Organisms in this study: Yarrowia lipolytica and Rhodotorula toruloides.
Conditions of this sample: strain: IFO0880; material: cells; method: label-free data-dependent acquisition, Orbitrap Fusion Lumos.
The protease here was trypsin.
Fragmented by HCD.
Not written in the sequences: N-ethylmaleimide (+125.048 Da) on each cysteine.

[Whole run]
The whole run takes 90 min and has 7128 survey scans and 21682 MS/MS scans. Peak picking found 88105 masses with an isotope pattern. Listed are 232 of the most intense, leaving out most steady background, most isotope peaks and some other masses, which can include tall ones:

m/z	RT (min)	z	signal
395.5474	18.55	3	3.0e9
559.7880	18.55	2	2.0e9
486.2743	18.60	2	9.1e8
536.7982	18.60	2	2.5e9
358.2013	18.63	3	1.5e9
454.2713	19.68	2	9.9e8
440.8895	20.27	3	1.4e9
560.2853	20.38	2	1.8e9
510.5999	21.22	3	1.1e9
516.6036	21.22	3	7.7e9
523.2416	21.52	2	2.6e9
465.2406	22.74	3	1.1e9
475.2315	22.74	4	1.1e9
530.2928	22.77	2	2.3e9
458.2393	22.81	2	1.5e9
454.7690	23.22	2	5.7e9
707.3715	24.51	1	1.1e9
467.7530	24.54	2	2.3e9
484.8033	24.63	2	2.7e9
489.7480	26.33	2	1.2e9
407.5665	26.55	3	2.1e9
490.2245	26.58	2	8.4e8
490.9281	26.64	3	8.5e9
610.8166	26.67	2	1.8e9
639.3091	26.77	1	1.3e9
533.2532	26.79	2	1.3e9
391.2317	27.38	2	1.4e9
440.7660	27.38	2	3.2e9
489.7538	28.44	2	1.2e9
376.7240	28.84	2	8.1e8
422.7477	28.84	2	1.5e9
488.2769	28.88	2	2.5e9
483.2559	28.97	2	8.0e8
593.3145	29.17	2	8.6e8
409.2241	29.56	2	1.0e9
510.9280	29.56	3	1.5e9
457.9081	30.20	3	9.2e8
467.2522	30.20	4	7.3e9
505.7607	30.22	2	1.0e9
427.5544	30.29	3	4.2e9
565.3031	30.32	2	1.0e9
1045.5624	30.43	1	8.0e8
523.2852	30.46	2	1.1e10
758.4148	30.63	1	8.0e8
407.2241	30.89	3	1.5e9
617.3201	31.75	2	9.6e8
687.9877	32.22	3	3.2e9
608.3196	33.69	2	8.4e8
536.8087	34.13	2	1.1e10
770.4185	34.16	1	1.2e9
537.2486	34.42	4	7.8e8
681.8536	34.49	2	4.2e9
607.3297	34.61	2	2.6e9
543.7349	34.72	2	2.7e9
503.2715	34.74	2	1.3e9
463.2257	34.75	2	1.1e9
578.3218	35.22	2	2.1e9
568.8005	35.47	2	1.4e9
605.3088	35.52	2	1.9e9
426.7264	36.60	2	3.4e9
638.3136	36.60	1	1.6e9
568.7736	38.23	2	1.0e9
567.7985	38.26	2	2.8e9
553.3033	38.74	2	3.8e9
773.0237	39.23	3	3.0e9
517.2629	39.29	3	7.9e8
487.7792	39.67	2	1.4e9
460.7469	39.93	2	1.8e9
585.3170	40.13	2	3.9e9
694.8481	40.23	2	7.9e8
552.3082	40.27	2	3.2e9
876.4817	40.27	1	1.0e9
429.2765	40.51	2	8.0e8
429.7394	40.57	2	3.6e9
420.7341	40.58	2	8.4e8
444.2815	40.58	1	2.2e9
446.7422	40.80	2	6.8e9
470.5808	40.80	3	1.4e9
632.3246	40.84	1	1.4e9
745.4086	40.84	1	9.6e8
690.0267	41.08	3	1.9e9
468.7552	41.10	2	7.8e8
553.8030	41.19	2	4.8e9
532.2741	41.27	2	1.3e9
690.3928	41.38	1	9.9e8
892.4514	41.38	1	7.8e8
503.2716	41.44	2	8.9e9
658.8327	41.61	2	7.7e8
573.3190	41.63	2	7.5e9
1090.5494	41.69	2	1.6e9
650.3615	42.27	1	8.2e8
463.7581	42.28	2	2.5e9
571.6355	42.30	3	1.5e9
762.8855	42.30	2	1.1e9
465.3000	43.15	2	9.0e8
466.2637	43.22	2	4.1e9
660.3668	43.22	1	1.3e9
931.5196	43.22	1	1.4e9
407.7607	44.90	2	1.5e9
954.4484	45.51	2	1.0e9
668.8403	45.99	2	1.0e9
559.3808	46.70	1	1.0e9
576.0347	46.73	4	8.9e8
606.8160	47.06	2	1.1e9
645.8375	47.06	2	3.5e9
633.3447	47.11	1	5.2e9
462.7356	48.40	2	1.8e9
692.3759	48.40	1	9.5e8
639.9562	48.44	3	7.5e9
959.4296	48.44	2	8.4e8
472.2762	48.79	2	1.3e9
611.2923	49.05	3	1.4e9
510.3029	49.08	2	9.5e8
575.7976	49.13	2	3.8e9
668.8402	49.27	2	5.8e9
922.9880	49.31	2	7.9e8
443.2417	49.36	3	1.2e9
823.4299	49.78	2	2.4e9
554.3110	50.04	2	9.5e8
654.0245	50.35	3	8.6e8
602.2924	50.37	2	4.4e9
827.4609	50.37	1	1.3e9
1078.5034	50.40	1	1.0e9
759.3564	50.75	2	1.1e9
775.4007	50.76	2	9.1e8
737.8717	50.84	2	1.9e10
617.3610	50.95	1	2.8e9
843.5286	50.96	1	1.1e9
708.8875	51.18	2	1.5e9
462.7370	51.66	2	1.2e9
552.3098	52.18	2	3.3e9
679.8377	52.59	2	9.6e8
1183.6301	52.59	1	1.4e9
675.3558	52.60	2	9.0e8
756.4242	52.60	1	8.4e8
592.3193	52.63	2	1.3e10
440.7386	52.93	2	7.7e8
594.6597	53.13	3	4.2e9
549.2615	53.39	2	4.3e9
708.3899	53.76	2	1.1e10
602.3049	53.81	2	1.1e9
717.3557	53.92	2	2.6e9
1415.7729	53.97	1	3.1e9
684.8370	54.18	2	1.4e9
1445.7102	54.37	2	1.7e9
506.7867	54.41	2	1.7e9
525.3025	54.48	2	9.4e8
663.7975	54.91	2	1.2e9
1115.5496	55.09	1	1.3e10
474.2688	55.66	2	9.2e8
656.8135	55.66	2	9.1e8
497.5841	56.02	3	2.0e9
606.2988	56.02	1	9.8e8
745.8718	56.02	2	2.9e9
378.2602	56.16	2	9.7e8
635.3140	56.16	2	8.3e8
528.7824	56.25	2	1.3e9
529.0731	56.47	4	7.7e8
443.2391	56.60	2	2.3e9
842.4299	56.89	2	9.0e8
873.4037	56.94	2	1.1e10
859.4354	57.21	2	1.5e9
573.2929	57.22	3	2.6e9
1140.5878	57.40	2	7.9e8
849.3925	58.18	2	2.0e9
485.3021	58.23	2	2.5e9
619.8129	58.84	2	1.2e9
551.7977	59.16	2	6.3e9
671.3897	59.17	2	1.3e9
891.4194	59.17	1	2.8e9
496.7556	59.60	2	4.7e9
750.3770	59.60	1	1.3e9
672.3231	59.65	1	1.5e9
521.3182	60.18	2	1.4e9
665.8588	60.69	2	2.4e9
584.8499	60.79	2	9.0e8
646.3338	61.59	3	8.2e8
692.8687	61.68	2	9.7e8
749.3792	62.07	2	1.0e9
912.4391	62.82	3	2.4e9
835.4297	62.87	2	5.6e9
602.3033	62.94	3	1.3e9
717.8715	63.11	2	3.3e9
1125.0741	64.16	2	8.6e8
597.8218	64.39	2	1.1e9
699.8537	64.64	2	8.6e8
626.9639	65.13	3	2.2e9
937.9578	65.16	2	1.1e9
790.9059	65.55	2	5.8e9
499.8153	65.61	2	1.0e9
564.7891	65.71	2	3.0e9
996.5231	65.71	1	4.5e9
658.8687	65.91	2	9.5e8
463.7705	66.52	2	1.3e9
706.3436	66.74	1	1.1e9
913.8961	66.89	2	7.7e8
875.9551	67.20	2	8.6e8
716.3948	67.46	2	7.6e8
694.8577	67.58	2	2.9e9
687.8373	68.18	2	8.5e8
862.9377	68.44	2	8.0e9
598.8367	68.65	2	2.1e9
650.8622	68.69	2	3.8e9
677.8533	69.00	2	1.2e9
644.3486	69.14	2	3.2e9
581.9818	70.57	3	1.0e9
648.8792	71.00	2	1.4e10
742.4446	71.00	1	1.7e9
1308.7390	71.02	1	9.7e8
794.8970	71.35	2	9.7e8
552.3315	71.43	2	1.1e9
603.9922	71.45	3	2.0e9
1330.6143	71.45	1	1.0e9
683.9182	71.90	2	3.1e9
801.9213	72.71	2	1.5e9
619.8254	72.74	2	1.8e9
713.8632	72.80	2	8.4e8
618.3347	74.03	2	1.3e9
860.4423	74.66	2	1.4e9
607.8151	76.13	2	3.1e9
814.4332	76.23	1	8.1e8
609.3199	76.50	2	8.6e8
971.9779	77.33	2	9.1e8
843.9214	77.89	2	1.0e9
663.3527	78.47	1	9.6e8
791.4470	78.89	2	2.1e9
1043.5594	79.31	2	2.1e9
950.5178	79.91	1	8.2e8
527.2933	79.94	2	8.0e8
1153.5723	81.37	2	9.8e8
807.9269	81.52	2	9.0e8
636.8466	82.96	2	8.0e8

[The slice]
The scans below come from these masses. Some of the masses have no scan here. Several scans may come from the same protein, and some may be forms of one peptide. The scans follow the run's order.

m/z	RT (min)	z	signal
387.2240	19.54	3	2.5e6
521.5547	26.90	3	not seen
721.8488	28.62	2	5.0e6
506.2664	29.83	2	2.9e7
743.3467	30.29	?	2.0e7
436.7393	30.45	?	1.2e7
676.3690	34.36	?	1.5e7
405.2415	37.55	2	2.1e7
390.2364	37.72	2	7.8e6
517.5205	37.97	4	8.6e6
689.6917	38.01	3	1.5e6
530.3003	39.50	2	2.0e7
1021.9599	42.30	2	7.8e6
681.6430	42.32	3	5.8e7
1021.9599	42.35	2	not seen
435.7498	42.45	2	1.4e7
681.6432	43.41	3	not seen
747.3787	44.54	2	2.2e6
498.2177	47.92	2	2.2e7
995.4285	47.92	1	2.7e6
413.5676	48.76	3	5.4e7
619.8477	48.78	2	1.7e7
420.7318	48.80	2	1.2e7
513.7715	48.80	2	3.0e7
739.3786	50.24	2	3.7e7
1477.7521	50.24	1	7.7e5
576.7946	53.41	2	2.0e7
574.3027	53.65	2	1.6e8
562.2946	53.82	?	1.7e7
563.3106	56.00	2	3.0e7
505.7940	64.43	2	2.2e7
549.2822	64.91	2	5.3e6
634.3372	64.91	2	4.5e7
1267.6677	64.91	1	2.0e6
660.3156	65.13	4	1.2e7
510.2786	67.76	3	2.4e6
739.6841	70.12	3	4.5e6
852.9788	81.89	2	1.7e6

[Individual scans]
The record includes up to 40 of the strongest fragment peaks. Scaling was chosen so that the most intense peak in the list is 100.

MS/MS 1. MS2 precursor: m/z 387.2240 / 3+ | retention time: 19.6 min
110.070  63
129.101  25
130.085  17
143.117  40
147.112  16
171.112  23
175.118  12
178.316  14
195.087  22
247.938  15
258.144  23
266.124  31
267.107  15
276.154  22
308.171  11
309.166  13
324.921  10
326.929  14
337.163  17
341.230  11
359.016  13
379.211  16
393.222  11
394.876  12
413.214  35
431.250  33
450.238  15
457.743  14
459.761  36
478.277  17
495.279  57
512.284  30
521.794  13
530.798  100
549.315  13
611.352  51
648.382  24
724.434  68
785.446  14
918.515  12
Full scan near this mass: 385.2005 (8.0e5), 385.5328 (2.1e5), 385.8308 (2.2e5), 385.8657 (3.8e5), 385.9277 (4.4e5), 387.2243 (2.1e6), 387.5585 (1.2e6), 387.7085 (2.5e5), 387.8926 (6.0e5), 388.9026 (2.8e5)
Fragment matches:
y_1 +K: 147.112
y_2 +E: 276.154
y_3 +H: 413.214
y_4 +V: 512.284
y_5 +V: 611.352
y_6 +L: 724.434
y_7^2 +H: 431.250
y_8 +G: 918.515
y_8^2: 459.761
y_9^2 +A: 495.279
y_10^2 +A: 530.798
b_2 +VA: 171.112
b_6: 549.315
b_7 +V: 648.382
y_1-H2O: 129.101
y_1-NH3: 130.085
y_2-H2O: 258.144
y_10-H2O^2: 521.794
a_2: 143.117
internal GH: 195.087
internal AGH: 266.124
internal HE: 267.107
internal GHL: 308.171
internal AAGH: 337.163
internal AGHL: 379.211
imm. H: 110.070
Candidate: VAAGHLVVHEK 0.99
Source protein: Alpha/beta hydrolase family-domain containing protein (FGENESH: predicted gene_6.400, A0A0K3CGB7)

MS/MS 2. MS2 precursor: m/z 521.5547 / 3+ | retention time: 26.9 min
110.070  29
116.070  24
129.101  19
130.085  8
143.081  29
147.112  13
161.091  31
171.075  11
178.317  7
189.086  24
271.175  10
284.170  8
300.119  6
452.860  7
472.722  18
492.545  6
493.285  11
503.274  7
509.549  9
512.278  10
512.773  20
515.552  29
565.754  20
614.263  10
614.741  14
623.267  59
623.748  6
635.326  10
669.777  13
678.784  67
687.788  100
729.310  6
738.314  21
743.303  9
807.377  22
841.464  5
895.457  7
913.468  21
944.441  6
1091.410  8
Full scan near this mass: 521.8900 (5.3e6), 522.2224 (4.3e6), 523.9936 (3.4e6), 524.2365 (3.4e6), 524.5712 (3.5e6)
Fragment matches:
y_1 +K: 147.112
y_2 +H: 284.170
y_5 +GFF: 635.326
y_7 +GD: 807.377
y_8 +H: 944.441
y_8^2: 472.722
y_10^2 +GE: 565.754
y_11^2 +D: 623.267
y_12^2 +E: 687.788
y_13^2 +T: 738.314
y_13^3: 492.545
b_2 +ST: 189.086
y_1-H2O: 129.101
y_1-NH3: 130.085
y_11-H2O^2: 614.263
y_12-H2O^2: 678.784
y_13-H2O^2: 729.310
b_2-H2O: 171.075
b_3-H2O: 300.119
a_2: 161.091
precursor-H2O^3: 515.552
imm. H: 110.070
Candidate: STEDGEHGDGFFHK 0.99
Source protein: FGENESH: predicted gene_6.475 protein (FGENESH: predicted gene_6.475, A0A0K3CGH3)

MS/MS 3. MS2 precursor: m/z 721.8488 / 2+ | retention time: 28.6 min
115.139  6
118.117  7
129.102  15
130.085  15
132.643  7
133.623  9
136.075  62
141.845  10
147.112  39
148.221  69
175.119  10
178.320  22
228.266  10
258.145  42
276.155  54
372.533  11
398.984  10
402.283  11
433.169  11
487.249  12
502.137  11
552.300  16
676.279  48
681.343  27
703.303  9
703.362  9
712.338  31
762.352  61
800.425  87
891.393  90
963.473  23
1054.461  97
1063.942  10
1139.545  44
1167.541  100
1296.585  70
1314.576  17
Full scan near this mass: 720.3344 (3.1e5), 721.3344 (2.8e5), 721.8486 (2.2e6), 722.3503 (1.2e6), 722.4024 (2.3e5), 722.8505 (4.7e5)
Fragment matches:
y_1 +K: 147.112
y_2 +E: 276.155
y_4 +YI: 552.300
y_5 +E: 681.343
b_7: 762.352
b_8 +E: 891.393
b_9 +Y: 1054.461
b_10 +I: 1167.541
b_11 +E: 1296.585
y_1-H2O: 129.102
y_1-NH3: 130.085
y_2-H2O: 258.145
a_10: 1139.545
imm. Y: 136.075
Candidate: RAYGQADEYIEK 0.90
Source protein: DNA-directed RNA polymerase subunit (FGENESH: predicted gene_5.196, A0A0K3CE40)

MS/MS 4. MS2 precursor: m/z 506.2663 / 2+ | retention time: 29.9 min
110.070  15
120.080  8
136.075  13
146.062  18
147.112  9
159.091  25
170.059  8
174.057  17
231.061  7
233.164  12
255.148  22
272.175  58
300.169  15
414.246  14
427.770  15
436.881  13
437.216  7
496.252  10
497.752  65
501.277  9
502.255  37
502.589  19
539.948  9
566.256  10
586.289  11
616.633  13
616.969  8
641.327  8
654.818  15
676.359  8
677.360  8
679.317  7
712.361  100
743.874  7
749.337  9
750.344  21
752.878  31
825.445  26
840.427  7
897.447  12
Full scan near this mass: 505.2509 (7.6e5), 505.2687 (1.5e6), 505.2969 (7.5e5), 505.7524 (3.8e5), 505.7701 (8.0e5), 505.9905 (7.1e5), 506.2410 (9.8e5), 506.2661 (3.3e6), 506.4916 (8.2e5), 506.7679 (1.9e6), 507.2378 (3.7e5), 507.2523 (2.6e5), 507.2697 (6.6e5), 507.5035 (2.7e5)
Fragment matches:
y_1 +K: 147.112
y_5: 641.327
y_6 +A: 712.361
y_7 +L: 825.445
b_2 +WL: 300.169
a_2: 272.175
precursor-NH3^2: 497.752
imm. H: 110.070
imm. W: 159.091
Candidate: WLAEEHVK 0.95
Source protein: asparagine--tRNA ligase (FGENESH: predicted gene_2.193, A0A0K3C8H1)

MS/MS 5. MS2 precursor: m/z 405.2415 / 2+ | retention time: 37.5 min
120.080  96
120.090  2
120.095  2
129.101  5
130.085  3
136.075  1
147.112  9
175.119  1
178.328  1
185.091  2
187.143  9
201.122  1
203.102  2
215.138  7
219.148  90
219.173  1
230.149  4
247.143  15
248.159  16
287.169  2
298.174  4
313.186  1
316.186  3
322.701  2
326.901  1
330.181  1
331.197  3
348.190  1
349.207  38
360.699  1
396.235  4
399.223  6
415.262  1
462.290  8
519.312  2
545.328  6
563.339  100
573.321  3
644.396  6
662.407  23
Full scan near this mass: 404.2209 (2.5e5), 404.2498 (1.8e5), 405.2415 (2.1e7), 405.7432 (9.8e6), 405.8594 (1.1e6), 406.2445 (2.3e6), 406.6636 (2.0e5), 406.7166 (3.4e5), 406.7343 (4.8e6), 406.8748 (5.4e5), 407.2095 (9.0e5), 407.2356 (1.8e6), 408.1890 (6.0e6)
Fragment matches:
y_1 +K: 147.112
y_2 +T: 248.159
y_5^2 +TVF: 298.174
b_2 +IT: 215.138
b_3 +T: 316.186
y_1-H2O: 129.101
y_1-NH3: 130.085
y_2-H2O: 230.149
a_2: 187.143
precursor-H2O^2: 396.235
internal TVF-H2O: 330.181
internal TVF: 348.190
imm. F: 120.080
Candidate: ITTVFTK 0.50
Source protein: a variant or close relative of BY PROTMAP: gi|342319027|gb|EGU10979.1| Other/SCY1 protein kinase [Rhodotorula glutinis ATCC 204091] (FGENESH: predicted gene_14.87, A0A0K3CTW3), if the peptide is right

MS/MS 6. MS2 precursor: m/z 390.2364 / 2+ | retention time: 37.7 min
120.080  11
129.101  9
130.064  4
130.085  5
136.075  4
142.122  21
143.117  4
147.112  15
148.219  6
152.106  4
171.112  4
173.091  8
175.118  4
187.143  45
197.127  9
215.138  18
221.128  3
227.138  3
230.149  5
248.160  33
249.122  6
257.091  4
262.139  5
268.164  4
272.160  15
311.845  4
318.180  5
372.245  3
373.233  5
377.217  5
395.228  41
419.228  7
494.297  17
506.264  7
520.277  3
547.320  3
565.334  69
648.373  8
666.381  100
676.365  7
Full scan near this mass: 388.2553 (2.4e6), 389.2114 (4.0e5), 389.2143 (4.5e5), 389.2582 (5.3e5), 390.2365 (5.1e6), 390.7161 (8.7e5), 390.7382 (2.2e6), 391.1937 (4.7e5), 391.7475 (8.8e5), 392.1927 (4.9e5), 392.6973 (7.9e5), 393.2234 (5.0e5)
Fragment matches:
y_1 +K: 147.112
y_2 +T: 248.160
y_3 +F: 395.228
y_4 +V: 494.297
y_5 +A: 565.334
y_6 +T: 666.381
b_2 +IT: 215.138
y_1-H2O: 129.101
y_1-NH3: 130.085
y_2-H2O: 230.149
y_3-H2O: 377.217
y_5-H2O: 547.320
y_6-H2O: 648.373
b_2-H2O: 197.127
b_3-H2O: 268.164
a_2: 187.143
internal AV-CO: 143.117
internal AV: 171.112
internal TA: 173.091
internal FT-CO: 221.128
internal FT: 249.122
internal TAV: 272.160
internal AVF: 318.180
internal TAVF: 419.228
imm. F: 120.080
Candidate: ITAVFTK 0.98
Source protein: BY PROTMAP: gi|342319027|gb|EGU10979.1| Other/SCY1 protein kinase [Rhodotorula glutinis ATCC 204091] (FGENESH: predicted gene_14.87, A0A0K3CTW3)

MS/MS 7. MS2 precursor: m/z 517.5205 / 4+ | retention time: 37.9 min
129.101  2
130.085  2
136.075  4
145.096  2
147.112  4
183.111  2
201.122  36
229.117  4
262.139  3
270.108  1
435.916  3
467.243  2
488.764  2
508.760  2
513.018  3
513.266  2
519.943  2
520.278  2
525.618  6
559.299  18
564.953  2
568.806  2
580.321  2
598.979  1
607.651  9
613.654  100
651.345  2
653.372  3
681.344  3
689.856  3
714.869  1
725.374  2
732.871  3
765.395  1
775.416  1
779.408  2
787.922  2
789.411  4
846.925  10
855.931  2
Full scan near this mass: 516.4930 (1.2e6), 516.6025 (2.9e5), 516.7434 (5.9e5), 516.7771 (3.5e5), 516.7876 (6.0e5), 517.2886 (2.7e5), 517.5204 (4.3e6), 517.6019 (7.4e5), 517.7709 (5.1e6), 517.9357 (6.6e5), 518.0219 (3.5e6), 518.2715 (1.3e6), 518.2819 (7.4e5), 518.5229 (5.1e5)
Fragment matches:
y_1 +K: 147.112
y_2 +D: 262.139
y_11^2: 653.372
y_11^3: 435.916
y_14^2 +PGD: 787.922
y_14^3: 525.618
y_15^3 +T: 559.299
y_16^3 +Y: 613.654
y_17^3 +L: 651.345
y_17^4: 488.764
b_2 +DL: 229.117
b_15^2: 846.925
b_15^3: 564.953
y_1-H2O: 129.101
y_1-NH3: 130.085
y_7-H2O: 779.408
a_2: 201.122
precursor-H2O^4: 513.018
precursor-NH3^4: 513.266
internal PGD: 270.108
imm. Y: 136.075
Candidate: DLYTPGDRRPVEHGVLDK 0.99
Source protein: DNA-directed RNA polymerase subunit (FGENESH: predicted gene_5.196, A0A0K3CE40)

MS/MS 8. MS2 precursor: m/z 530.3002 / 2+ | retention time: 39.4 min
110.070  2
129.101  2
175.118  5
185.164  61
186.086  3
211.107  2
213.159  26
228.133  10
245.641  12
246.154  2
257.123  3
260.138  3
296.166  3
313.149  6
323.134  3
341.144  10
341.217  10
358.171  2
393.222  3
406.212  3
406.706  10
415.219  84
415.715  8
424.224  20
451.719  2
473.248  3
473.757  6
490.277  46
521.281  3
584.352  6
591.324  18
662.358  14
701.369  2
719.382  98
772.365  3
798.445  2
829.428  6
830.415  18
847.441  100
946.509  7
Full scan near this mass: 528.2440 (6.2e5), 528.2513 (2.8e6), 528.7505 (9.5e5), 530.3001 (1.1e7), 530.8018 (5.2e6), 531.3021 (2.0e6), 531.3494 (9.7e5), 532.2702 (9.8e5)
Fragment matches:
y_1 +R: 175.118
y_2 +A: 246.154
y_3 +F: 393.222
y_4 +P: 490.277
y_5 +T: 591.324
y_5^2: 296.166
y_6 +A: 662.358
y_7 +G: 719.382
y_8 +Q: 847.441
y_8^2: 424.224
y_9 +V: 946.509
y_9^2: 473.757
b_2 +IV: 213.159
b_3 +Q: 341.217
y_4-NH3: 473.248
y_7-H2O: 701.369
y_8-H2O: 829.428
y_8-NH3: 830.415
y_8-H2O^2: 415.219
y_8-NH3^2: 415.715
a_2: 185.164
internal QG: 186.086
internal VQ: 228.133
internal QGA: 257.123
internal QGAT: 358.171
Candidate: IVQGATPFAR 0.99
Source protein: FGENESH: predicted gene_14.8 protein (FGENESH: predicted gene_14.8, A0A0K3CPG8)

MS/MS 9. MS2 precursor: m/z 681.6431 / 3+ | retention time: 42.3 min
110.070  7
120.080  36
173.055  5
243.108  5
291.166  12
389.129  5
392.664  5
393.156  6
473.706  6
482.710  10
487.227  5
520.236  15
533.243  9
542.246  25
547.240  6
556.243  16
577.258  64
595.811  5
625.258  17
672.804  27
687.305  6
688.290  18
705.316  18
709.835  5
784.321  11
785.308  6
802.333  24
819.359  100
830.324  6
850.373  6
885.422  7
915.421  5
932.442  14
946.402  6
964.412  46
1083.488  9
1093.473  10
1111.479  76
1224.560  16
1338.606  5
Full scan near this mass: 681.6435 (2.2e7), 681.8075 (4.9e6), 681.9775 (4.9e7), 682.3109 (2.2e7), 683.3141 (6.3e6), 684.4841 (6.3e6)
Fragment matches:
y_3 +GSK: 291.166
y_6 +GGD: 520.236
y_7 +G: 577.258
y_8 +Q: 705.316
y_9 +N: 819.359
y_10 +I: 932.442
y_15^2: 709.835
b_2 +N(+0.98)G: 173.055
b_4 +TD: 389.129
b_6 +VH: 625.258
b_9 +PGA: 850.373
b_10 +N: 964.412
b_10^2: 482.710
b_11 +F: 1111.479
b_11^2: 556.243
b_12 +I: 1224.560
b_13 +N: 1338.606
y_8-H2O: 687.305
y_8-NH3: 688.290
y_9-NH3: 802.333
y_10-NH3: 915.421
b_10-H2O: 946.402
b_10-H2O^2: 473.706
b_11-H2O: 1093.473
b_11-H2O^2: 547.240
a_11: 1083.488
internal NQ: 243.108
internal PGANF: 487.227
imm. H: 110.070
imm. F: 120.080
Candidate: N(+0.98)GTDVHPGANFINQGGGDGSK 0.98
Source protein: DNA-directed RNA polymerase subunit (FGENESH: predicted gene_5.196, A0A0K3CE40)

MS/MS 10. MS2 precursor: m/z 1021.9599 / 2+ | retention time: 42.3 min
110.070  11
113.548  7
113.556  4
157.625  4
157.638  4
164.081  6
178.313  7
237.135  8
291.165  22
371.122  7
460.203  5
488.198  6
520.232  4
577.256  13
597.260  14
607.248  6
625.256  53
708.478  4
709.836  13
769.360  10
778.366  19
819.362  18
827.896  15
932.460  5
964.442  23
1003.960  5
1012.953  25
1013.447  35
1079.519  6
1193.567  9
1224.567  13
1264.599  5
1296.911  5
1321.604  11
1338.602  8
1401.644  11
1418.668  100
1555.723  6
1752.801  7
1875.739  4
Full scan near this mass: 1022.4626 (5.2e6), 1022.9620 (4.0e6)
The same neutral mass as scan 9, at another charge and at about the same time. Shared peaks include that scan's b_12, b_13, y_3, y_6, y_7, y_9, y_10 and y_15^2.
Fragment matches:
y_3 +GSK: 291.165
y_6 +GGD: 520.232
y_7 +G: 577.256
y_9 +NQ: 819.362
y_10 +I: 932.460
y_11 +F: 1079.519
y_12 +N: 1193.567
y_13 +A: 1264.599
y_14 +G: 1321.604
y_15 +P: 1418.668
y_15^2: 709.836
y_16 +H: 1555.723
y_16^2: 778.366
y_17^2 +V: 827.896
y_20^2 +GTD: 964.442
b_5: 488.198
b_6 +H: 625.256
b_12: 1224.567
b_13 +N: 1338.602
y_15-NH3: 1401.644
y_16-H2O^2: 769.360
y_18-NH3: 1752.801
b_4-H2O: 371.122
b_6-H2O: 607.248
a_5: 460.203
a_6: 597.260
precursor-H2O^2: 1012.953
precursor-NH3^2: 1013.447
internal VH: 237.135
imm. H: 110.070
Candidate: N(+0.98)GTDVHPGANFINQGGGDGSK 0.99
Source protein: DNA-directed RNA polymerase subunit (FGENESH: predicted gene_5.196, A0A0K3CE40)

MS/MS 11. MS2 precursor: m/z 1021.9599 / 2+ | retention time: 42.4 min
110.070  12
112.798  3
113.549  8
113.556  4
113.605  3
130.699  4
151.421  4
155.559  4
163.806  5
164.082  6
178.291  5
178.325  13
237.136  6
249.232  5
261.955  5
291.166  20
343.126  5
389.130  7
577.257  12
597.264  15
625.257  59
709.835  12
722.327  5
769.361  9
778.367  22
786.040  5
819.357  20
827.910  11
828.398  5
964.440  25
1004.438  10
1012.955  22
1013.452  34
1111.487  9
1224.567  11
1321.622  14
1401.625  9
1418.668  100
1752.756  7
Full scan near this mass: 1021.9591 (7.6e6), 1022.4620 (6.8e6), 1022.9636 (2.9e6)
The same precursor as scan 10 and at about the same time. Shared peaks include scan 10's y_3, y_7, y_9, y_14, y_15, y_15^2, y_16^2 and y_20^2.
Fragment matches:
y_3 +GSK: 291.166
y_7: 577.257
y_9 +NQ: 819.357
y_14: 1321.622
y_15 +P: 1418.668
y_15^2: 709.835
y_16^2 +H: 778.367
y_20^2: 964.440
b_4: 389.130
b_6 +VH: 625.257
b_11: 1111.487
b_12 +I: 1224.567
b_18: 1752.756
y_16-H2O^2: 769.361
a_6: 597.264
precursor-H2O^2: 1012.955
precursor-NH3^2: 1013.452
internal VH: 237.136
imm. H: 110.070
Candidate: N(+0.98)GTDVHPGANFINQGGGDGSK 0.90
Source protein: DNA-directed RNA polymerase subunit (FGENESH: predicted gene_5.196, A0A0K3CE40)

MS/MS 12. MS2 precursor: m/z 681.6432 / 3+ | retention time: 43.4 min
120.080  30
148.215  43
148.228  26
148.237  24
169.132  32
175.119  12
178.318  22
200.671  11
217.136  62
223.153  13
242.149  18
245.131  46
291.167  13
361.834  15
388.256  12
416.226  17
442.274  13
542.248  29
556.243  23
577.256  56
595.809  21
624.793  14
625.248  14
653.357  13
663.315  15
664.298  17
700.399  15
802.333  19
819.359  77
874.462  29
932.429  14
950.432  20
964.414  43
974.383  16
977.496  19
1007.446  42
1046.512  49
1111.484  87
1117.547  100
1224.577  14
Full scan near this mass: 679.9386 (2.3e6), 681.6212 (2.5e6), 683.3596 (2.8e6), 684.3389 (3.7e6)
Same precursor as scan 9. Shared peaks include that scan's b_10, b_11, b_11^2, b_12, y_3, y_7, y_9 and y_10.
Fragment matches:
y_3 +GSK: 291.167
y_7: 577.256
y_9 +NQ: 819.359
y_10 +I: 932.429
b_6: 625.248
b_10: 964.414
b_11 +F: 1111.484
b_11^2: 556.243
b_12 +I: 1224.577
y_9-NH3: 802.333
imm. F: 120.080
Candidate: N(+0.98)GTDVHPGANFINQGGGDGSK 0.80
Source protein: DNA-directed RNA polymerase subunit (FGENESH: predicted gene_5.196, A0A0K3CE40), if the peptide is right

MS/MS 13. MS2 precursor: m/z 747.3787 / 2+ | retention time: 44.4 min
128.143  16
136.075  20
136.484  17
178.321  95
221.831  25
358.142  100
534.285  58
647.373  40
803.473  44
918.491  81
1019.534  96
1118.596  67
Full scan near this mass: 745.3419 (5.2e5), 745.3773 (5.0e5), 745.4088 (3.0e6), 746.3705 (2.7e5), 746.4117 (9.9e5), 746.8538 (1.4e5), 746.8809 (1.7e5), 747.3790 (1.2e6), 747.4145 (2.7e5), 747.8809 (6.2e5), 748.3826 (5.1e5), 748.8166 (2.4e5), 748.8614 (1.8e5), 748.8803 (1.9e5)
Fragment matches:
y_5: 534.285
y_6 +I: 647.373
y_8 +GV: 803.473
y_9 +D: 918.491
y_10 +T: 1019.534
y_11 +V: 1118.596
b_3-H2O: 358.142
Candidate: EVM(+15.99)VTDGVIGTQTK 0.90
Source protein: DNA-directed RNA polymerase subunit (FGENESH: predicted gene_5.196, A0A0K3CE40)

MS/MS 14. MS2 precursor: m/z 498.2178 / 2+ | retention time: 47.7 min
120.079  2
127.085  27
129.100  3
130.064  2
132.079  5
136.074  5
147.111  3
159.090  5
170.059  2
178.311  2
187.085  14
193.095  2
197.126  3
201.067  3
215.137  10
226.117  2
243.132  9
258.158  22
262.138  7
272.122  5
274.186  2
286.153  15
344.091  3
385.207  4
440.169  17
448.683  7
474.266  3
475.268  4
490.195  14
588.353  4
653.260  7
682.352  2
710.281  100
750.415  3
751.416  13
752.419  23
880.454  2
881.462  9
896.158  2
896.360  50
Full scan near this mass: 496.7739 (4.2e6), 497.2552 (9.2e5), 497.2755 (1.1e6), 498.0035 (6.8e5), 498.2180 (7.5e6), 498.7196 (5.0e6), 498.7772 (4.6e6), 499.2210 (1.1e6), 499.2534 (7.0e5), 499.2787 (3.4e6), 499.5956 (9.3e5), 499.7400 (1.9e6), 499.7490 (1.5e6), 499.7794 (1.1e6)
Fragment matches:
y_1 +K: 147.111
y_2 +D: 262.138
y_3 +C: 490.195
y_4 +Y: 653.260
y_5 +G: 710.281
y_6 +W: 896.360
y_6^2: 448.683
b_2 +VW: 286.153
y_1-H2O: 129.100
y_6-NH3^2: 440.169
a_2: 258.158
internal CD: 344.091
imm. Y: 136.074
imm. W: 159.090
Candidate: VWGYCDK 0.99
Source protein: Proteasome subunit beta (FGENESH: predicted gene_5.109, A0A0K3CCR2)

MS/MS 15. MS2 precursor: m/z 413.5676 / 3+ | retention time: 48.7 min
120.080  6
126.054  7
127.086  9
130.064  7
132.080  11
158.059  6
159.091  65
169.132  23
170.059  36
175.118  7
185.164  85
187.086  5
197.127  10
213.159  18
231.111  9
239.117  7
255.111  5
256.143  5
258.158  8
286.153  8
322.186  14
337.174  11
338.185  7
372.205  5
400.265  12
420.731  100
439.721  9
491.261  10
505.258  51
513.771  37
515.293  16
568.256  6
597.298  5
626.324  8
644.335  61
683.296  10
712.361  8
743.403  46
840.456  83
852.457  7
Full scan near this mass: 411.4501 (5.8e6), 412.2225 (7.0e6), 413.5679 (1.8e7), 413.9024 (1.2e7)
Fragment matches:
y_3 +RPK: 400.265
y_4 +D: 515.293
y_5 +E: 644.335
y_6 +V: 743.403
y_6^2: 372.205
y_7 +P: 840.456
y_7^2: 420.731
y_8^2 +W: 513.771
b_2 +LV: 213.159
y_5-H2O: 626.324
y_8-NH3^2: 505.258
a_2: 185.164
internal PV-CO: 169.132
internal PV: 197.127
internal VW-CO: 258.158
internal VW: 286.153
internal PVEDR: 597.298
imm. W: 159.091
Candidate: LVWPVEDRPK 0.99
Source protein: DNA-directed RNA polymerase subunit (FGENESH: predicted gene_5.196, A0A0K3CE40)

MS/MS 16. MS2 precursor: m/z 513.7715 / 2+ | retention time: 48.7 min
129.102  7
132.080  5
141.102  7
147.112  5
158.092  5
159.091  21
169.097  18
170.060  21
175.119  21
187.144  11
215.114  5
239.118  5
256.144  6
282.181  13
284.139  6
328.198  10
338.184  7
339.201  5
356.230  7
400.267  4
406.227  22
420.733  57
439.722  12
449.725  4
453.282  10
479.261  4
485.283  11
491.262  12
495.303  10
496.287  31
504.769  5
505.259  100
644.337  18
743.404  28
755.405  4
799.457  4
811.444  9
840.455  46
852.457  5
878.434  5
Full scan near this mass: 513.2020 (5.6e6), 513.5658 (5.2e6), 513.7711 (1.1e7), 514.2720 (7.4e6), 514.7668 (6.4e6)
Compared with scan 15, the neutral mass is about 212.15 Da lighter. Shared peaks include scan 15's y_3, y_5, y_6, y_7 and y_7^2.
Fragment matches:
y_1 +K: 147.112
y_3 +RP: 400.267
y_5 +ED: 644.337
y_6 +V: 743.404
y_7 +P: 840.455
y_7^2: 420.733
b_2 +WP: 284.139
y_1-H2O: 129.102
a_2: 256.144
precursor-H2O^2: 504.769
precursor-NH3^2: 505.259
imm. W: 159.091
Candidate: WPVEDRPK 0.99
Source protein: DNA-directed RNA polymerase subunit (FGENESH: predicted gene_5.196, A0A0K3CE40)

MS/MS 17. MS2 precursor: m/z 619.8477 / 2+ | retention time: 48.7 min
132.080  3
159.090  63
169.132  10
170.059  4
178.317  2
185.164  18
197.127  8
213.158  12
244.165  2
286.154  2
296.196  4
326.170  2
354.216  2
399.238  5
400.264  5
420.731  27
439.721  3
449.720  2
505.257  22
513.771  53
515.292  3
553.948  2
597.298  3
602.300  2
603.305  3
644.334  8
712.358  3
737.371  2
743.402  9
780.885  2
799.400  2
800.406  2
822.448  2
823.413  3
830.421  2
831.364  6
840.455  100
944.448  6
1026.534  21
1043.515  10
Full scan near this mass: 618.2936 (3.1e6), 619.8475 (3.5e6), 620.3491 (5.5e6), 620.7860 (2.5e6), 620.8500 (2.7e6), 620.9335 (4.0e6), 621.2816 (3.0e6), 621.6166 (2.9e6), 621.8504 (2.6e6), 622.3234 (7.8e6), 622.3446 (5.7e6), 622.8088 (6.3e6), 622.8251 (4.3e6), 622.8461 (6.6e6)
Same neutral mass as scan 15, at another charge and at about the same time. Shared peaks include that scan's b_2, y_3, y_4, y_5, y_6, y_7, y_7^2 and y_8^2.
Fragment matches:
y_2 +PK: 244.165
y_3 +R: 400.264
y_4 +D: 515.292
y_5 +E: 644.334
y_6 +V: 743.402
y_7 +P: 840.455
y_7^2: 420.731
y_8 +W: 1026.534
y_8^2: 513.771
b_2 +LV: 213.158
b_3 +W: 399.238
y_7-H2O: 822.448
y_8-NH3^2: 505.257
a_2: 185.164
internal PV-CO: 169.132
internal PV: 197.127
internal VW: 286.154
internal PVE: 326.170
internal PVEDR: 597.298
imm. W: 159.090
Candidate: LVWPVEDRPK 0.99
Source protein: DNA-directed RNA polymerase subunit (FGENESH: predicted gene_5.196, A0A0K3CE40)

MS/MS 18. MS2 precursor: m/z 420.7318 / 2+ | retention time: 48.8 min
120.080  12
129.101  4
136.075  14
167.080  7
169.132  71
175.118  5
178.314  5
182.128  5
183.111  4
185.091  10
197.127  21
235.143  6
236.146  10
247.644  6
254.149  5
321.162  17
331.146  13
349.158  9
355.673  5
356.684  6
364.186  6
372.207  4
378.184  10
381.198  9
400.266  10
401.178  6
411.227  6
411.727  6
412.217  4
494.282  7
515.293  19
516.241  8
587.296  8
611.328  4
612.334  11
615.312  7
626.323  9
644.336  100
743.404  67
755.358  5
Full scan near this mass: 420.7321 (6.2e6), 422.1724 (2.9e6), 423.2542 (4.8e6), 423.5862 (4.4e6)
Compared with scan 16, this peptide measures about 186.08 Da lighter. The two peak together, so the shorter may have broken off the longer in the ion source. Shared peaks include scan 16's y_3, y_5 and y_6.
Fragment matches:
y_3 +RPK: 400.266
y_4 +D: 515.293
y_5 +E: 644.336
y_6 +V: 743.404
y_6^2: 372.207
b_2 +PV: 197.127
y_1-H2O: 129.101
y_5-H2O: 626.323
a_2: 169.132
precursor-H2O^2: 411.727
precursor-NH3^2: 412.217
internal EDR: 401.178
Candidate: PVEDRPK 0.95
Source protein: DNA-directed RNA polymerase subunit (FGENESH: predicted gene_5.196, A0A0K3CE40)

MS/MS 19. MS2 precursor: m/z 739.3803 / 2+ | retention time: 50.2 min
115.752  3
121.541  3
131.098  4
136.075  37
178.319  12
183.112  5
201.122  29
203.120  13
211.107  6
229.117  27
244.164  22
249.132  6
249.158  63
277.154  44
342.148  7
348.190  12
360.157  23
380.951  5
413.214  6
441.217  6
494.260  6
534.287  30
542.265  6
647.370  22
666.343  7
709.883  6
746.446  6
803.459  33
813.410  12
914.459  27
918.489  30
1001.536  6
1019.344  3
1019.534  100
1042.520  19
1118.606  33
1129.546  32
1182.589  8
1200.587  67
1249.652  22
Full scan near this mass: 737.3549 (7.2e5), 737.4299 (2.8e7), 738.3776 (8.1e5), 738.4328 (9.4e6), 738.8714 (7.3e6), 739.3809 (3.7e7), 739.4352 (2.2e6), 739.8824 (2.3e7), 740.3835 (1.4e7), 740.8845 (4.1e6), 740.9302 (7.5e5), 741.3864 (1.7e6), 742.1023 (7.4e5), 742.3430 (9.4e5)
Compared with scan 13, this peptide measures about 16.00 Da lighter. Shared peaks include scan 13's y_5, y_6, y_8, y_9, y_10 and y_11.
Fragment matches:
y_5: 534.287
y_6 +I: 647.370
y_7 +V: 746.446
y_8 +G: 803.459
y_9 +D: 918.489
y_10 +T: 1019.534
y_11 +V: 1118.606
y_12 +M: 1249.652
b_2 +EV: 229.117
b_3 +M: 360.157
y_10-H2O: 1001.536
y_13-NH3^2: 666.343
b_2-H2O: 211.107
b_3-H2O: 342.148
b_4-H2O: 441.217
b_5-H2O: 542.265
a_2: 201.122
Candidate: EVMVTDGVIGTQTK 0.99
Source protein: DNA-directed RNA polymerase subunit (FGENESH: predicted gene_5.196, A0A0K3CE40)
Probable second peptide in the scan: YLASQTFTASYPK (2+), giving y_2 244.164, b_2 277.154, b_3 348.190, y_4 494.260, y_7 813.410, y_8 914.459, y_9 1042.520, y_10 1129.546, y_11 1200.587

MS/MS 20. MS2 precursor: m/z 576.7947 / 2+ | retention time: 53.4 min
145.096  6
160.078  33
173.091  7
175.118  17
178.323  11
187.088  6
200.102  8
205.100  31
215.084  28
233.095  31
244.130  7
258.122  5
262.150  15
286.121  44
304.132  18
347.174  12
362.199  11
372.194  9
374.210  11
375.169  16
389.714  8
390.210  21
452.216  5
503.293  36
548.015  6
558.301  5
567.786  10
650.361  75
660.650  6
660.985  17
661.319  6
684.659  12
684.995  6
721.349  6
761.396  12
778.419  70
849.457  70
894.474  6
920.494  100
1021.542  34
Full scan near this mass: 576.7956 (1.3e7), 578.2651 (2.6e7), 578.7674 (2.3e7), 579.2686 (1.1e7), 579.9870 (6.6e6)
Fragment matches:
y_1 +R: 175.118
y_2 +S: 262.150
y_3 +Q: 390.210
y_4 +L: 503.293
y_5 +F: 650.361
y_6 +Q: 778.419
y_6^2: 389.714
y_7 +A: 849.457
y_8 +A: 920.494
y_9 +T: 1021.542
b_2 +MT: 233.095
b_3 +A: 304.132
b_4 +A: 375.169
y_3-H2O: 372.194
y_6-NH3: 761.396
b_2-H2O: 215.084
b_3-H2O: 286.121
a_2: 205.100
a_4: 347.174
precursor-H2O^2: 567.786
internal TA-CO: 145.096
internal TA: 173.091
internal AQ: 200.102
internal TAA: 244.130
Candidate: MTAAQFLQSR 0.99
Source protein: BY PROTMAP: gi|342319027|gb|EGU10979.1| Other/SCY1 protein kinase [Rhodotorula glutinis ATCC 204091] (FGENESH: predicted gene_14.87, A0A0K3CTW3)

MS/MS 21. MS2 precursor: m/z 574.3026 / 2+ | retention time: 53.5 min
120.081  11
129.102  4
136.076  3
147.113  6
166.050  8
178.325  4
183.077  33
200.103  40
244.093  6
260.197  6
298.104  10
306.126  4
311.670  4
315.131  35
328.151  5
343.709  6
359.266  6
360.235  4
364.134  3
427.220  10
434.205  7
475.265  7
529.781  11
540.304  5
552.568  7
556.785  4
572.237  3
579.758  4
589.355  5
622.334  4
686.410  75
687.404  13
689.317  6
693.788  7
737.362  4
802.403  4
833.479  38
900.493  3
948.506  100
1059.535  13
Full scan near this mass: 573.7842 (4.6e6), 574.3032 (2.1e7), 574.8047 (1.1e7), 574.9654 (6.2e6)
Fragment matches:
y_1 +K: 147.113
y_2 +L: 260.197
y_3 +V: 359.266
y_5 +TE: 589.355
y_6 +P: 686.410
y_6^2: 343.709
y_7 +F: 833.479
y_8 +D: 948.506
b_2 +AQ: 200.103
b_3 +D: 315.131
y_1-H2O: 129.102
y_9-NH3: 1059.535
y_9-H2O^2: 529.781
b_2-NH3: 183.077
b_3-NH3: 298.104
internal QD: 244.093
internal PTE: 328.151
internal PTEV: 427.220
internal PTEVL: 540.304
imm. F: 120.081
Candidate: AQDFPTEVLK 0.99
Source protein: BY PROTMAP: gi|472584917|gb|EMS22492.1| quinone oxidoreductase [Rhodosporidium toruloides NP11] gi|647400947|emb|CDR46817.1| RHTO0S13e02190g1_1 [Rhodosporidium toruloides] (FGENESH: predicted gene_16.148, A0A0K3CVC2)

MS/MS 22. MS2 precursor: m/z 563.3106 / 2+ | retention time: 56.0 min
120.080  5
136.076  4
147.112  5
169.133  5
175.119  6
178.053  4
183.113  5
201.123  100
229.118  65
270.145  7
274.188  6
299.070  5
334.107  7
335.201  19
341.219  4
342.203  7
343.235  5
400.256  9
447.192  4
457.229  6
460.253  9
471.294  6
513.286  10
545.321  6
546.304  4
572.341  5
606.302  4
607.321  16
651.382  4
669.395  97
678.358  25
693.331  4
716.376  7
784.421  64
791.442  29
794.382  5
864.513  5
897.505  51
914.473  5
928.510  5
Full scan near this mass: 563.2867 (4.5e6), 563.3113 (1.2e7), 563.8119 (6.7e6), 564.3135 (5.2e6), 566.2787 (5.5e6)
Fragment matches:
y_1 +K: 147.112
y_3 +PV: 343.235
y_4 +G: 400.256
y_5 +A: 471.294
y_6 +T: 572.341
y_7 +P: 669.395
y_7^2: 335.201
y_8 +D: 784.421
y_9 +L: 897.505
b_2 +DL: 229.118
b_3 +L: 342.203
b_4 +D: 457.229
y_7-H2O: 651.382
a_2: 201.123
internal PTA: 270.145
Candidate: DLLDPTAGPVK 0.99
Source protein: a variant or close relative of BY PROTMAP: gi|342319027|gb|EGU10979.1| Other/SCY1 protein kinase [Rhodotorula glutinis ATCC 204091] (FGENESH: predicted gene_14.87, A0A0K3CTW3)

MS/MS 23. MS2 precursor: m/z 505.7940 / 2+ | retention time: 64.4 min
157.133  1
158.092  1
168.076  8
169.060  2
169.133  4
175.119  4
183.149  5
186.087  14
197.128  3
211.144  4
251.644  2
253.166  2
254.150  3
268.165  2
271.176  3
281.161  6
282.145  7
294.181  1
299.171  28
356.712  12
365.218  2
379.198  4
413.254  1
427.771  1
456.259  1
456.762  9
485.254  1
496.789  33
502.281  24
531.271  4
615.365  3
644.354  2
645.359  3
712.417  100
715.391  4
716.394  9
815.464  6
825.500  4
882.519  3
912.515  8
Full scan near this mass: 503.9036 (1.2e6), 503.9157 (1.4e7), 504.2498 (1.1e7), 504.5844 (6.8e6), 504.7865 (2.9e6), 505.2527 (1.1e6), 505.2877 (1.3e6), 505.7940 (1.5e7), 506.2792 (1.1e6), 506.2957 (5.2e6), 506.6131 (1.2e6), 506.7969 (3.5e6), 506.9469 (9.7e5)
Fragment matches:
y_1 +R: 175.119
y_4 +PVM: 502.281
y_4^2: 251.644
y_5 +L: 615.365
y_6 +P: 712.417
y_6^2: 356.712
y_7 +I: 825.500
y_7^2: 413.254
y_8 +G: 882.519
b_2 +QG: 186.087
b_3 +I: 299.171
y_4-NH3: 485.254
b_2-H2O: 168.076
b_2-NH3: 169.060
b_3-H2O: 281.161
b_3-NH3: 282.145
b_4-NH3: 379.198
a_2: 158.092
a_3: 271.176
precursor-H2O^2: 496.789
internal PV-CO: 169.133
internal IP-CO: 183.149
internal PV: 197.128
internal IP: 211.144
internal GIP: 268.165
Candidate: QGIPLPVMR 0.99
Source protein: asparagine--tRNA ligase (FGENESH: predicted gene_2.193, A0A0K3C8H1)

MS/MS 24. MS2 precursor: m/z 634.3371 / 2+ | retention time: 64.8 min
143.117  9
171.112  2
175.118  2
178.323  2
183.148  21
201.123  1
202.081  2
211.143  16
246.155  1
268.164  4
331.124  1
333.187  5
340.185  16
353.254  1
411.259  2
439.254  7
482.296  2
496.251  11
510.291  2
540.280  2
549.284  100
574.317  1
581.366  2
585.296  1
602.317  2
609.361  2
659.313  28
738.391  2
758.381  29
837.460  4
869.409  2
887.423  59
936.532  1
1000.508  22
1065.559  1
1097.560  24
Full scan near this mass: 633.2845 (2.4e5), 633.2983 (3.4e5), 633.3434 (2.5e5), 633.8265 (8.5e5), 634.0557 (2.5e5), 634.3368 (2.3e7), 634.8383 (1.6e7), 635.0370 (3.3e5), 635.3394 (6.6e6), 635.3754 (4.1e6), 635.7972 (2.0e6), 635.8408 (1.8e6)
Fragment matches:
y_1 +R: 175.118
y_2 +A: 246.155
y_3 +S: 333.187
y_4 +Y: 496.251
y_5 +Y: 659.313
y_6 +V: 758.381
y_7 +E: 887.423
y_8 +L: 1000.508
y_9 +P: 1097.560
y_9^2: 549.284
b_2 +GL: 171.112
b_3 +P: 268.164
b_5 +LE: 510.291
b_6 +V: 609.361
y_7-H2O: 869.409
y_9-H2O^2: 540.280
a_2: 143.117
a_5: 482.296
a_6: 581.366
internal LP-CO: 183.148
internal LP: 211.143
internal PLE: 340.185
internal PLEV: 439.254
internal PLEVY: 602.317
Candidate: GLPLEVYYSAR 0.99
Source protein: Chalcone-flavanone isomerase-domain containing protein (FGENESH: predicted gene_9.221, A0A0K3CH23)

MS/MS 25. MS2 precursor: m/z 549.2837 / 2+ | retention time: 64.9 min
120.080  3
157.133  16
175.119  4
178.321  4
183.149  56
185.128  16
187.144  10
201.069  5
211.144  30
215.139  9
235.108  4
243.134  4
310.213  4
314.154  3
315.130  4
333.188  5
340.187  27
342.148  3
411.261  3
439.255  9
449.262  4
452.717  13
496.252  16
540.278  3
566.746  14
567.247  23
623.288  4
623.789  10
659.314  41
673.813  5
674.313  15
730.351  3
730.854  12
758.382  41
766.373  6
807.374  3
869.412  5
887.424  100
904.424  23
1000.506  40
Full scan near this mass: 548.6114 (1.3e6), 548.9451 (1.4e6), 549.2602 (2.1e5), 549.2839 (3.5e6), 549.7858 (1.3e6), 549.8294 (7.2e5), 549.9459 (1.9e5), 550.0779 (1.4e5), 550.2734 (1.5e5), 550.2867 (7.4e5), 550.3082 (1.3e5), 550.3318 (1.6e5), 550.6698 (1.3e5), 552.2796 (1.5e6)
Relative to scan 24, this peptide measures about 170.11 Da lighter. Shared peaks include scan 24's y_1, y_3, y_4, y_5, y_6, y_7 and y_8. Shifted by that mass: scan 24's b_5 to 340.187 (b_3 here), b_6 to 439.255 (b_4 here).
Fragment matches:
y_1 +R: 175.119
y_3 +SA: 333.188
y_4 +Y: 496.252
y_5 +Y: 659.314
y_6 +V: 758.382
y_7 +E: 887.424
y_8 +L: 1000.506
b_2 +PL: 211.144
b_3 +E: 340.187
b_4 +V: 439.255
y_7-H2O: 869.412
a_2: 183.149
a_4: 411.261
precursor-H2O^2: 540.278
internal LE-CO: 215.139
internal LE: 243.134
Candidate: PLEVYYSAR 0.99
Source protein: Chalcone-flavanone isomerase-domain containing protein (FGENESH: predicted gene_9.221, A0A0K3CH23)

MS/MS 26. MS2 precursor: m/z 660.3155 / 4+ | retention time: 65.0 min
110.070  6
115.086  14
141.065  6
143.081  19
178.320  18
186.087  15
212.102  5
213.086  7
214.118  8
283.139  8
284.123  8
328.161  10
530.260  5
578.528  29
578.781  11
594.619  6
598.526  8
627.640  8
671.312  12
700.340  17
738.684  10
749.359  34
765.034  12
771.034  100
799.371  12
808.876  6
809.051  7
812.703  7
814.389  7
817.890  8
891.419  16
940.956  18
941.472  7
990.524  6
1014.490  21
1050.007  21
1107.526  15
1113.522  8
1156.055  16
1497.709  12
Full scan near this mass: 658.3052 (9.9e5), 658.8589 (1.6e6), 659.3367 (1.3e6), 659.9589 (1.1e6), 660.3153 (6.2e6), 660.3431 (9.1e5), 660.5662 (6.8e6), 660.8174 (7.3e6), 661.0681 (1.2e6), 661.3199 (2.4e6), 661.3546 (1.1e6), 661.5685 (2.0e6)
Fragment matches:
y_5: 671.312
y_6 +Q: 799.371
y_10: 1113.522
y_13 +PTW: 1497.709
y_13^2: 749.359
y_14^2 +H: 817.890
y_15^2 +F: 891.419
y_15^3: 594.619
y_16^2 +V: 940.956
y_16^3: 627.640
y_17^2 +F: 1014.490
y_18^2 +A: 1050.007
y_18^3: 700.340
y_19^2 +D: 1107.526
y_19^3: 738.684
y_20^2 +P: 1156.055
y_20^3: 771.034
y_21^3 +N: 809.051
b_2 +AA: 143.081
b_3 +A: 214.118
b_4 +N: 328.161
y_14-H2O^2: 808.876
a_2: 115.086
internal AN: 186.087
internal NP: 212.102
internal PD: 213.086
internal ANP: 283.139
internal PDA: 284.123
internal PDAFV: 530.260
imm. H: 110.070
Candidate: AAANPDAFVFHPTWGSGLQTEHER 0.99
Source protein: asparagine--tRNA ligase (FGENESH: predicted gene_2.193, A0A0K3C8H1)

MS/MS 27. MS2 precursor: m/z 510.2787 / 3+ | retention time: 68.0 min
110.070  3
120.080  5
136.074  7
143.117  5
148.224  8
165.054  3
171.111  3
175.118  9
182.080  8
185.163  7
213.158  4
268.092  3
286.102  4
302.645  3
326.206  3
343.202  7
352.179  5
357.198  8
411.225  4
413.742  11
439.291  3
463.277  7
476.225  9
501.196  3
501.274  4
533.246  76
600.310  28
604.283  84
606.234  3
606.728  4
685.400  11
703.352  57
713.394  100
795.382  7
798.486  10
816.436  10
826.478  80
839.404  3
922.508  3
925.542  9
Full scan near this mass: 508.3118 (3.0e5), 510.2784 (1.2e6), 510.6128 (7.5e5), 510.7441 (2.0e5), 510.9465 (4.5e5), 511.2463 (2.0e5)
Fragment matches:
y_1 +R: 175.118
y_3 +WD: 476.225
y_4 +G: 533.246
y_5 +A: 604.283
y_5^2: 302.645
y_6 +V: 703.352
y_6^2: 352.179
y_7 +I: 816.436
b_6: 600.310
b_7 +I: 713.394
b_7^2: 357.198
b_8 +I: 826.478
b_8^2: 413.742
b_9 +V: 925.542
b_9^2: 463.277
a_7: 685.400
a_8: 798.486
internal GI-CO: 143.117
internal GI: 171.111
internal IV-CO: 185.163
internal IV: 213.158
Candidate: DRLSAGIIVAGWDR 0.99
Source protein: Proteasome subunit beta (FGENESH: predicted gene_5.109, A0A0K3CCR2)

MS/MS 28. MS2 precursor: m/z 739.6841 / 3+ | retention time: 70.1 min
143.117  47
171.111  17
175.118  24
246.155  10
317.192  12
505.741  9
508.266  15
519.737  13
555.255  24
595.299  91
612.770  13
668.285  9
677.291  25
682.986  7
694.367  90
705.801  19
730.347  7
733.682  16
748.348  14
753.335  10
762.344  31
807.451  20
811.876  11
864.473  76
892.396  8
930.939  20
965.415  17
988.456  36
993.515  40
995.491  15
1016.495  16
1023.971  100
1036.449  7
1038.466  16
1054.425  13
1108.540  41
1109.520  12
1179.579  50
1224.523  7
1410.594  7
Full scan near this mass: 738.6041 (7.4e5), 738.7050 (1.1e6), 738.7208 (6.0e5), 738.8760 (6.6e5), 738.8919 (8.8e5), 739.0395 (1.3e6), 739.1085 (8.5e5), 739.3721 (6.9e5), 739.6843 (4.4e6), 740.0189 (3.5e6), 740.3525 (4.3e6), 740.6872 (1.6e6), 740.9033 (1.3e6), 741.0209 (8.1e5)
Fragment matches: none
Candidate: no reliable match

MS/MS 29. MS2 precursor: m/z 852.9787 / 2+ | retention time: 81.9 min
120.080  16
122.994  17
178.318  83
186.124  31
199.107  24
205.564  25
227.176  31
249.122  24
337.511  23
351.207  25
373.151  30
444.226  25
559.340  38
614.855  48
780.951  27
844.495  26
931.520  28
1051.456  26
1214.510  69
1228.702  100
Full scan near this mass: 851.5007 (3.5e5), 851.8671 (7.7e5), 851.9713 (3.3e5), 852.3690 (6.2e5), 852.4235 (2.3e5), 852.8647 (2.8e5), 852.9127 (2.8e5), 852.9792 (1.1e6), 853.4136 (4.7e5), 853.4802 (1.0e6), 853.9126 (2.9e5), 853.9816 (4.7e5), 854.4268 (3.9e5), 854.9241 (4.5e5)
Fragment matches:
y_8: 844.495
y_9 +S: 931.520
y_12 +PSL: 1228.702
y_12^2: 614.855
b_2 +LL: 227.176
Candidate: LLSYPSLSPTSLASLR 0.90
Source protein: FGENESH: predicted gene_14.8 protein (FGENESH: predicted gene_14.8, A0A0K3CPG8)

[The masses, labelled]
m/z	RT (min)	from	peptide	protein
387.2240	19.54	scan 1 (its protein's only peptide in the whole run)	VAAGHLVVHEK	Alpha/beta hydrolase family-domain containing protein (A0A0K3CGB7) (rests on one peptide)
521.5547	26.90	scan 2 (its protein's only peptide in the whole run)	STEDGEHGDGFFHK	FGENESH: predicted gene_6.475 protein (A0A0K3CGH3) (rests on one peptide)
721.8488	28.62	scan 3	RAYGQADEYIEK	DNA-directed RNA polymerase subunit (A0A0K3CE40)
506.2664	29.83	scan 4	WLAEEHVK	asparagine--tRNA ligase (A0A0K3C8H1)
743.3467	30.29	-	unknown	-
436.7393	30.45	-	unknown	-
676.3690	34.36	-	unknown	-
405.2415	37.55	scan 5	ITTVFTK (uncertain)	a variant or close relative of BY PROTMAP: gi|342319027|gb|EGU10979.1| Other/SCY1 protein kinase [Rhodotorula glutinis ATCC 204091] (A0A0K3CTW3), if the peptide is right
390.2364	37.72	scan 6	ITAVFTK	BY PROTMAP: gi|342319027|gb|EGU10979.1| Other/SCY1 protein kinase [Rhodotorula glutinis ATCC 204091] (A0A0K3CTW3)
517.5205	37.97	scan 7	DLYTPGDRRPVEHGVLDK	DNA-directed RNA polymerase subunit (A0A0K3CE40)
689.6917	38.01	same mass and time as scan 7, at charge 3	DLYTPGDRRPVEHGVLDK	DNA-directed RNA polymerase subunit (A0A0K3CE40)
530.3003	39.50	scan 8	IVQGATPFAR	FGENESH: predicted gene_14.8 protein (A0A0K3CPG8)
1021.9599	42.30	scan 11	N(+0.98)GTDVHPGANFINQGGGDGSK	DNA-directed RNA polymerase subunit (A0A0K3CE40)
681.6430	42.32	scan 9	N(+0.98)GTDVHPGANFINQGGGDGSK	DNA-directed RNA polymerase subunit (A0A0K3CE40)
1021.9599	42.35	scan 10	N(+0.98)GTDVHPGANFINQGGGDGSK	DNA-directed RNA polymerase subunit (A0A0K3CE40)
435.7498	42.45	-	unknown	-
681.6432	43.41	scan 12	N(+0.98)GTDVHPGANFINQGGGDGSK (uncertain)	DNA-directed RNA polymerase subunit (A0A0K3CE40), if the peptide is right
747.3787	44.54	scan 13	EVM(+15.99)VTDGVIGTQTK	DNA-directed RNA polymerase subunit (A0A0K3CE40)
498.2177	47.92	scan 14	VWGYCDK	Proteasome subunit beta (A0A0K3CCR2)
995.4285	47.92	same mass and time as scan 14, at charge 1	VWGYCDK	Proteasome subunit beta (A0A0K3CCR2)
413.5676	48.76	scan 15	LVWPVEDRPK	DNA-directed RNA polymerase subunit (A0A0K3CE40)
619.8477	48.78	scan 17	LVWPVEDRPK	DNA-directed RNA polymerase subunit (A0A0K3CE40)
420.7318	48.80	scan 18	PVEDRPK	DNA-directed RNA polymerase subunit (A0A0K3CE40)
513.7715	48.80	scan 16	WPVEDRPK	DNA-directed RNA polymerase subunit (A0A0K3CE40)
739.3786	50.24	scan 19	EVMVTDGVIGTQTK	DNA-directed RNA polymerase subunit (A0A0K3CE40)
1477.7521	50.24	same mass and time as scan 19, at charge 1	EVMVTDGVIGTQTK	DNA-directed RNA polymerase subunit (A0A0K3CE40)
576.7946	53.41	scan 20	MTAAQFLQSR	BY PROTMAP: gi|342319027|gb|EGU10979.1| Other/SCY1 protein kinase [Rhodotorula glutinis ATCC 204091] (A0A0K3CTW3)
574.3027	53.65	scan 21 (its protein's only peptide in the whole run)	AQDFPTEVLK	BY PROTMAP: gi|472584917|gb|EMS22492.1| quinone oxidoreductase [Rhodosporidium toruloides NP11] gi|647400947|emb|CDR46817.1| RHTO0S13e02190g1_1 [Rhodosporidium toruloides] (A0A0K3CVC2) (rests on one peptide)
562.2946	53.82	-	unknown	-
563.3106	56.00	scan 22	DLLDPTAGPVK	a variant or close relative of BY PROTMAP: gi|342319027|gb|EGU10979.1| Other/SCY1 protein kinase [Rhodotorula glutinis ATCC 204091] (A0A0K3CTW3)
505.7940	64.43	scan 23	QGIPLPVMR	asparagine--tRNA ligase (A0A0K3C8H1)
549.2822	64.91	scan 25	PLEVYYSAR	Chalcone-flavanone isomerase-domain containing protein (A0A0K3CH23)
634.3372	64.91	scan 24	GLPLEVYYSAR	Chalcone-flavanone isomerase-domain containing protein (A0A0K3CH23)
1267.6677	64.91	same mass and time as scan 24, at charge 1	GLPLEVYYSAR	Chalcone-flavanone isomerase-domain containing protein (A0A0K3CH23)
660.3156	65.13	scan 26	AAANPDAFVFHPTWGSGLQTEHER	asparagine--tRNA ligase (A0A0K3C8H1)
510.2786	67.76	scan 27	DRLSAGIIVAGWDR	Proteasome subunit beta (A0A0K3CCR2)
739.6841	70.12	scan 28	unknown	-
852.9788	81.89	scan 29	LLSYPSLSPTSLASLR	FGENESH: predicted gene_14.8 protein (A0A0K3CPG8)

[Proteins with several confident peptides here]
- Scans 3, 7, 9, 10, 11, 13, 15, 16, 17, 18 and 19: 7 peptides of DNA-directed RNA polymerase subunit (FGENESH: predicted gene_5.196, A0A0K3CE40). These scans cover residues 183-192, 385-402, 761-781, 1076-1087 and 1647-1660 of its 1804 residues. Scan 12 may belong here too.
- Scans 4, 23 and 26: 3 peptides of asparagine--tRNA ligase (FGENESH: predicted gene_2.193, A0A0K3C8H1). These scans cover residues 143-151 and 366-397 of its 1058 residues.
- Scans 6, 20 and 22: 3 peptides of BY PROTMAP: gi|342319027|gb|EGU10979.1| Other/SCY1 protein kinase [Rhodotorula glutinis ATCC 204091] (FGENESH: predicted gene_14.87, A0A0K3CTW3) or of its close relatives. Scan 5 may belong here too.
- Scans 8 and 29: 2 peptides of FGENESH: predicted gene_14.8 protein (FGENESH: predicted gene_14.8, A0A0K3CPG8). These scans cover residues 148-157 and 213-228 of its 578 residues.
- Scans 14 and 27: 2 peptides of Proteasome subunit beta (FGENESH: predicted gene_5.109, A0A0K3CCR2). These scans cover residues 115-128 and 158-164 of its 225 residues.
- Scans 24 and 25: 2 peptides of Chalcone-flavanone isomerase-domain containing protein (FGENESH: predicted gene_9.221, A0A0K3CH23). These scans cover residues 244-254 of its 322 residues.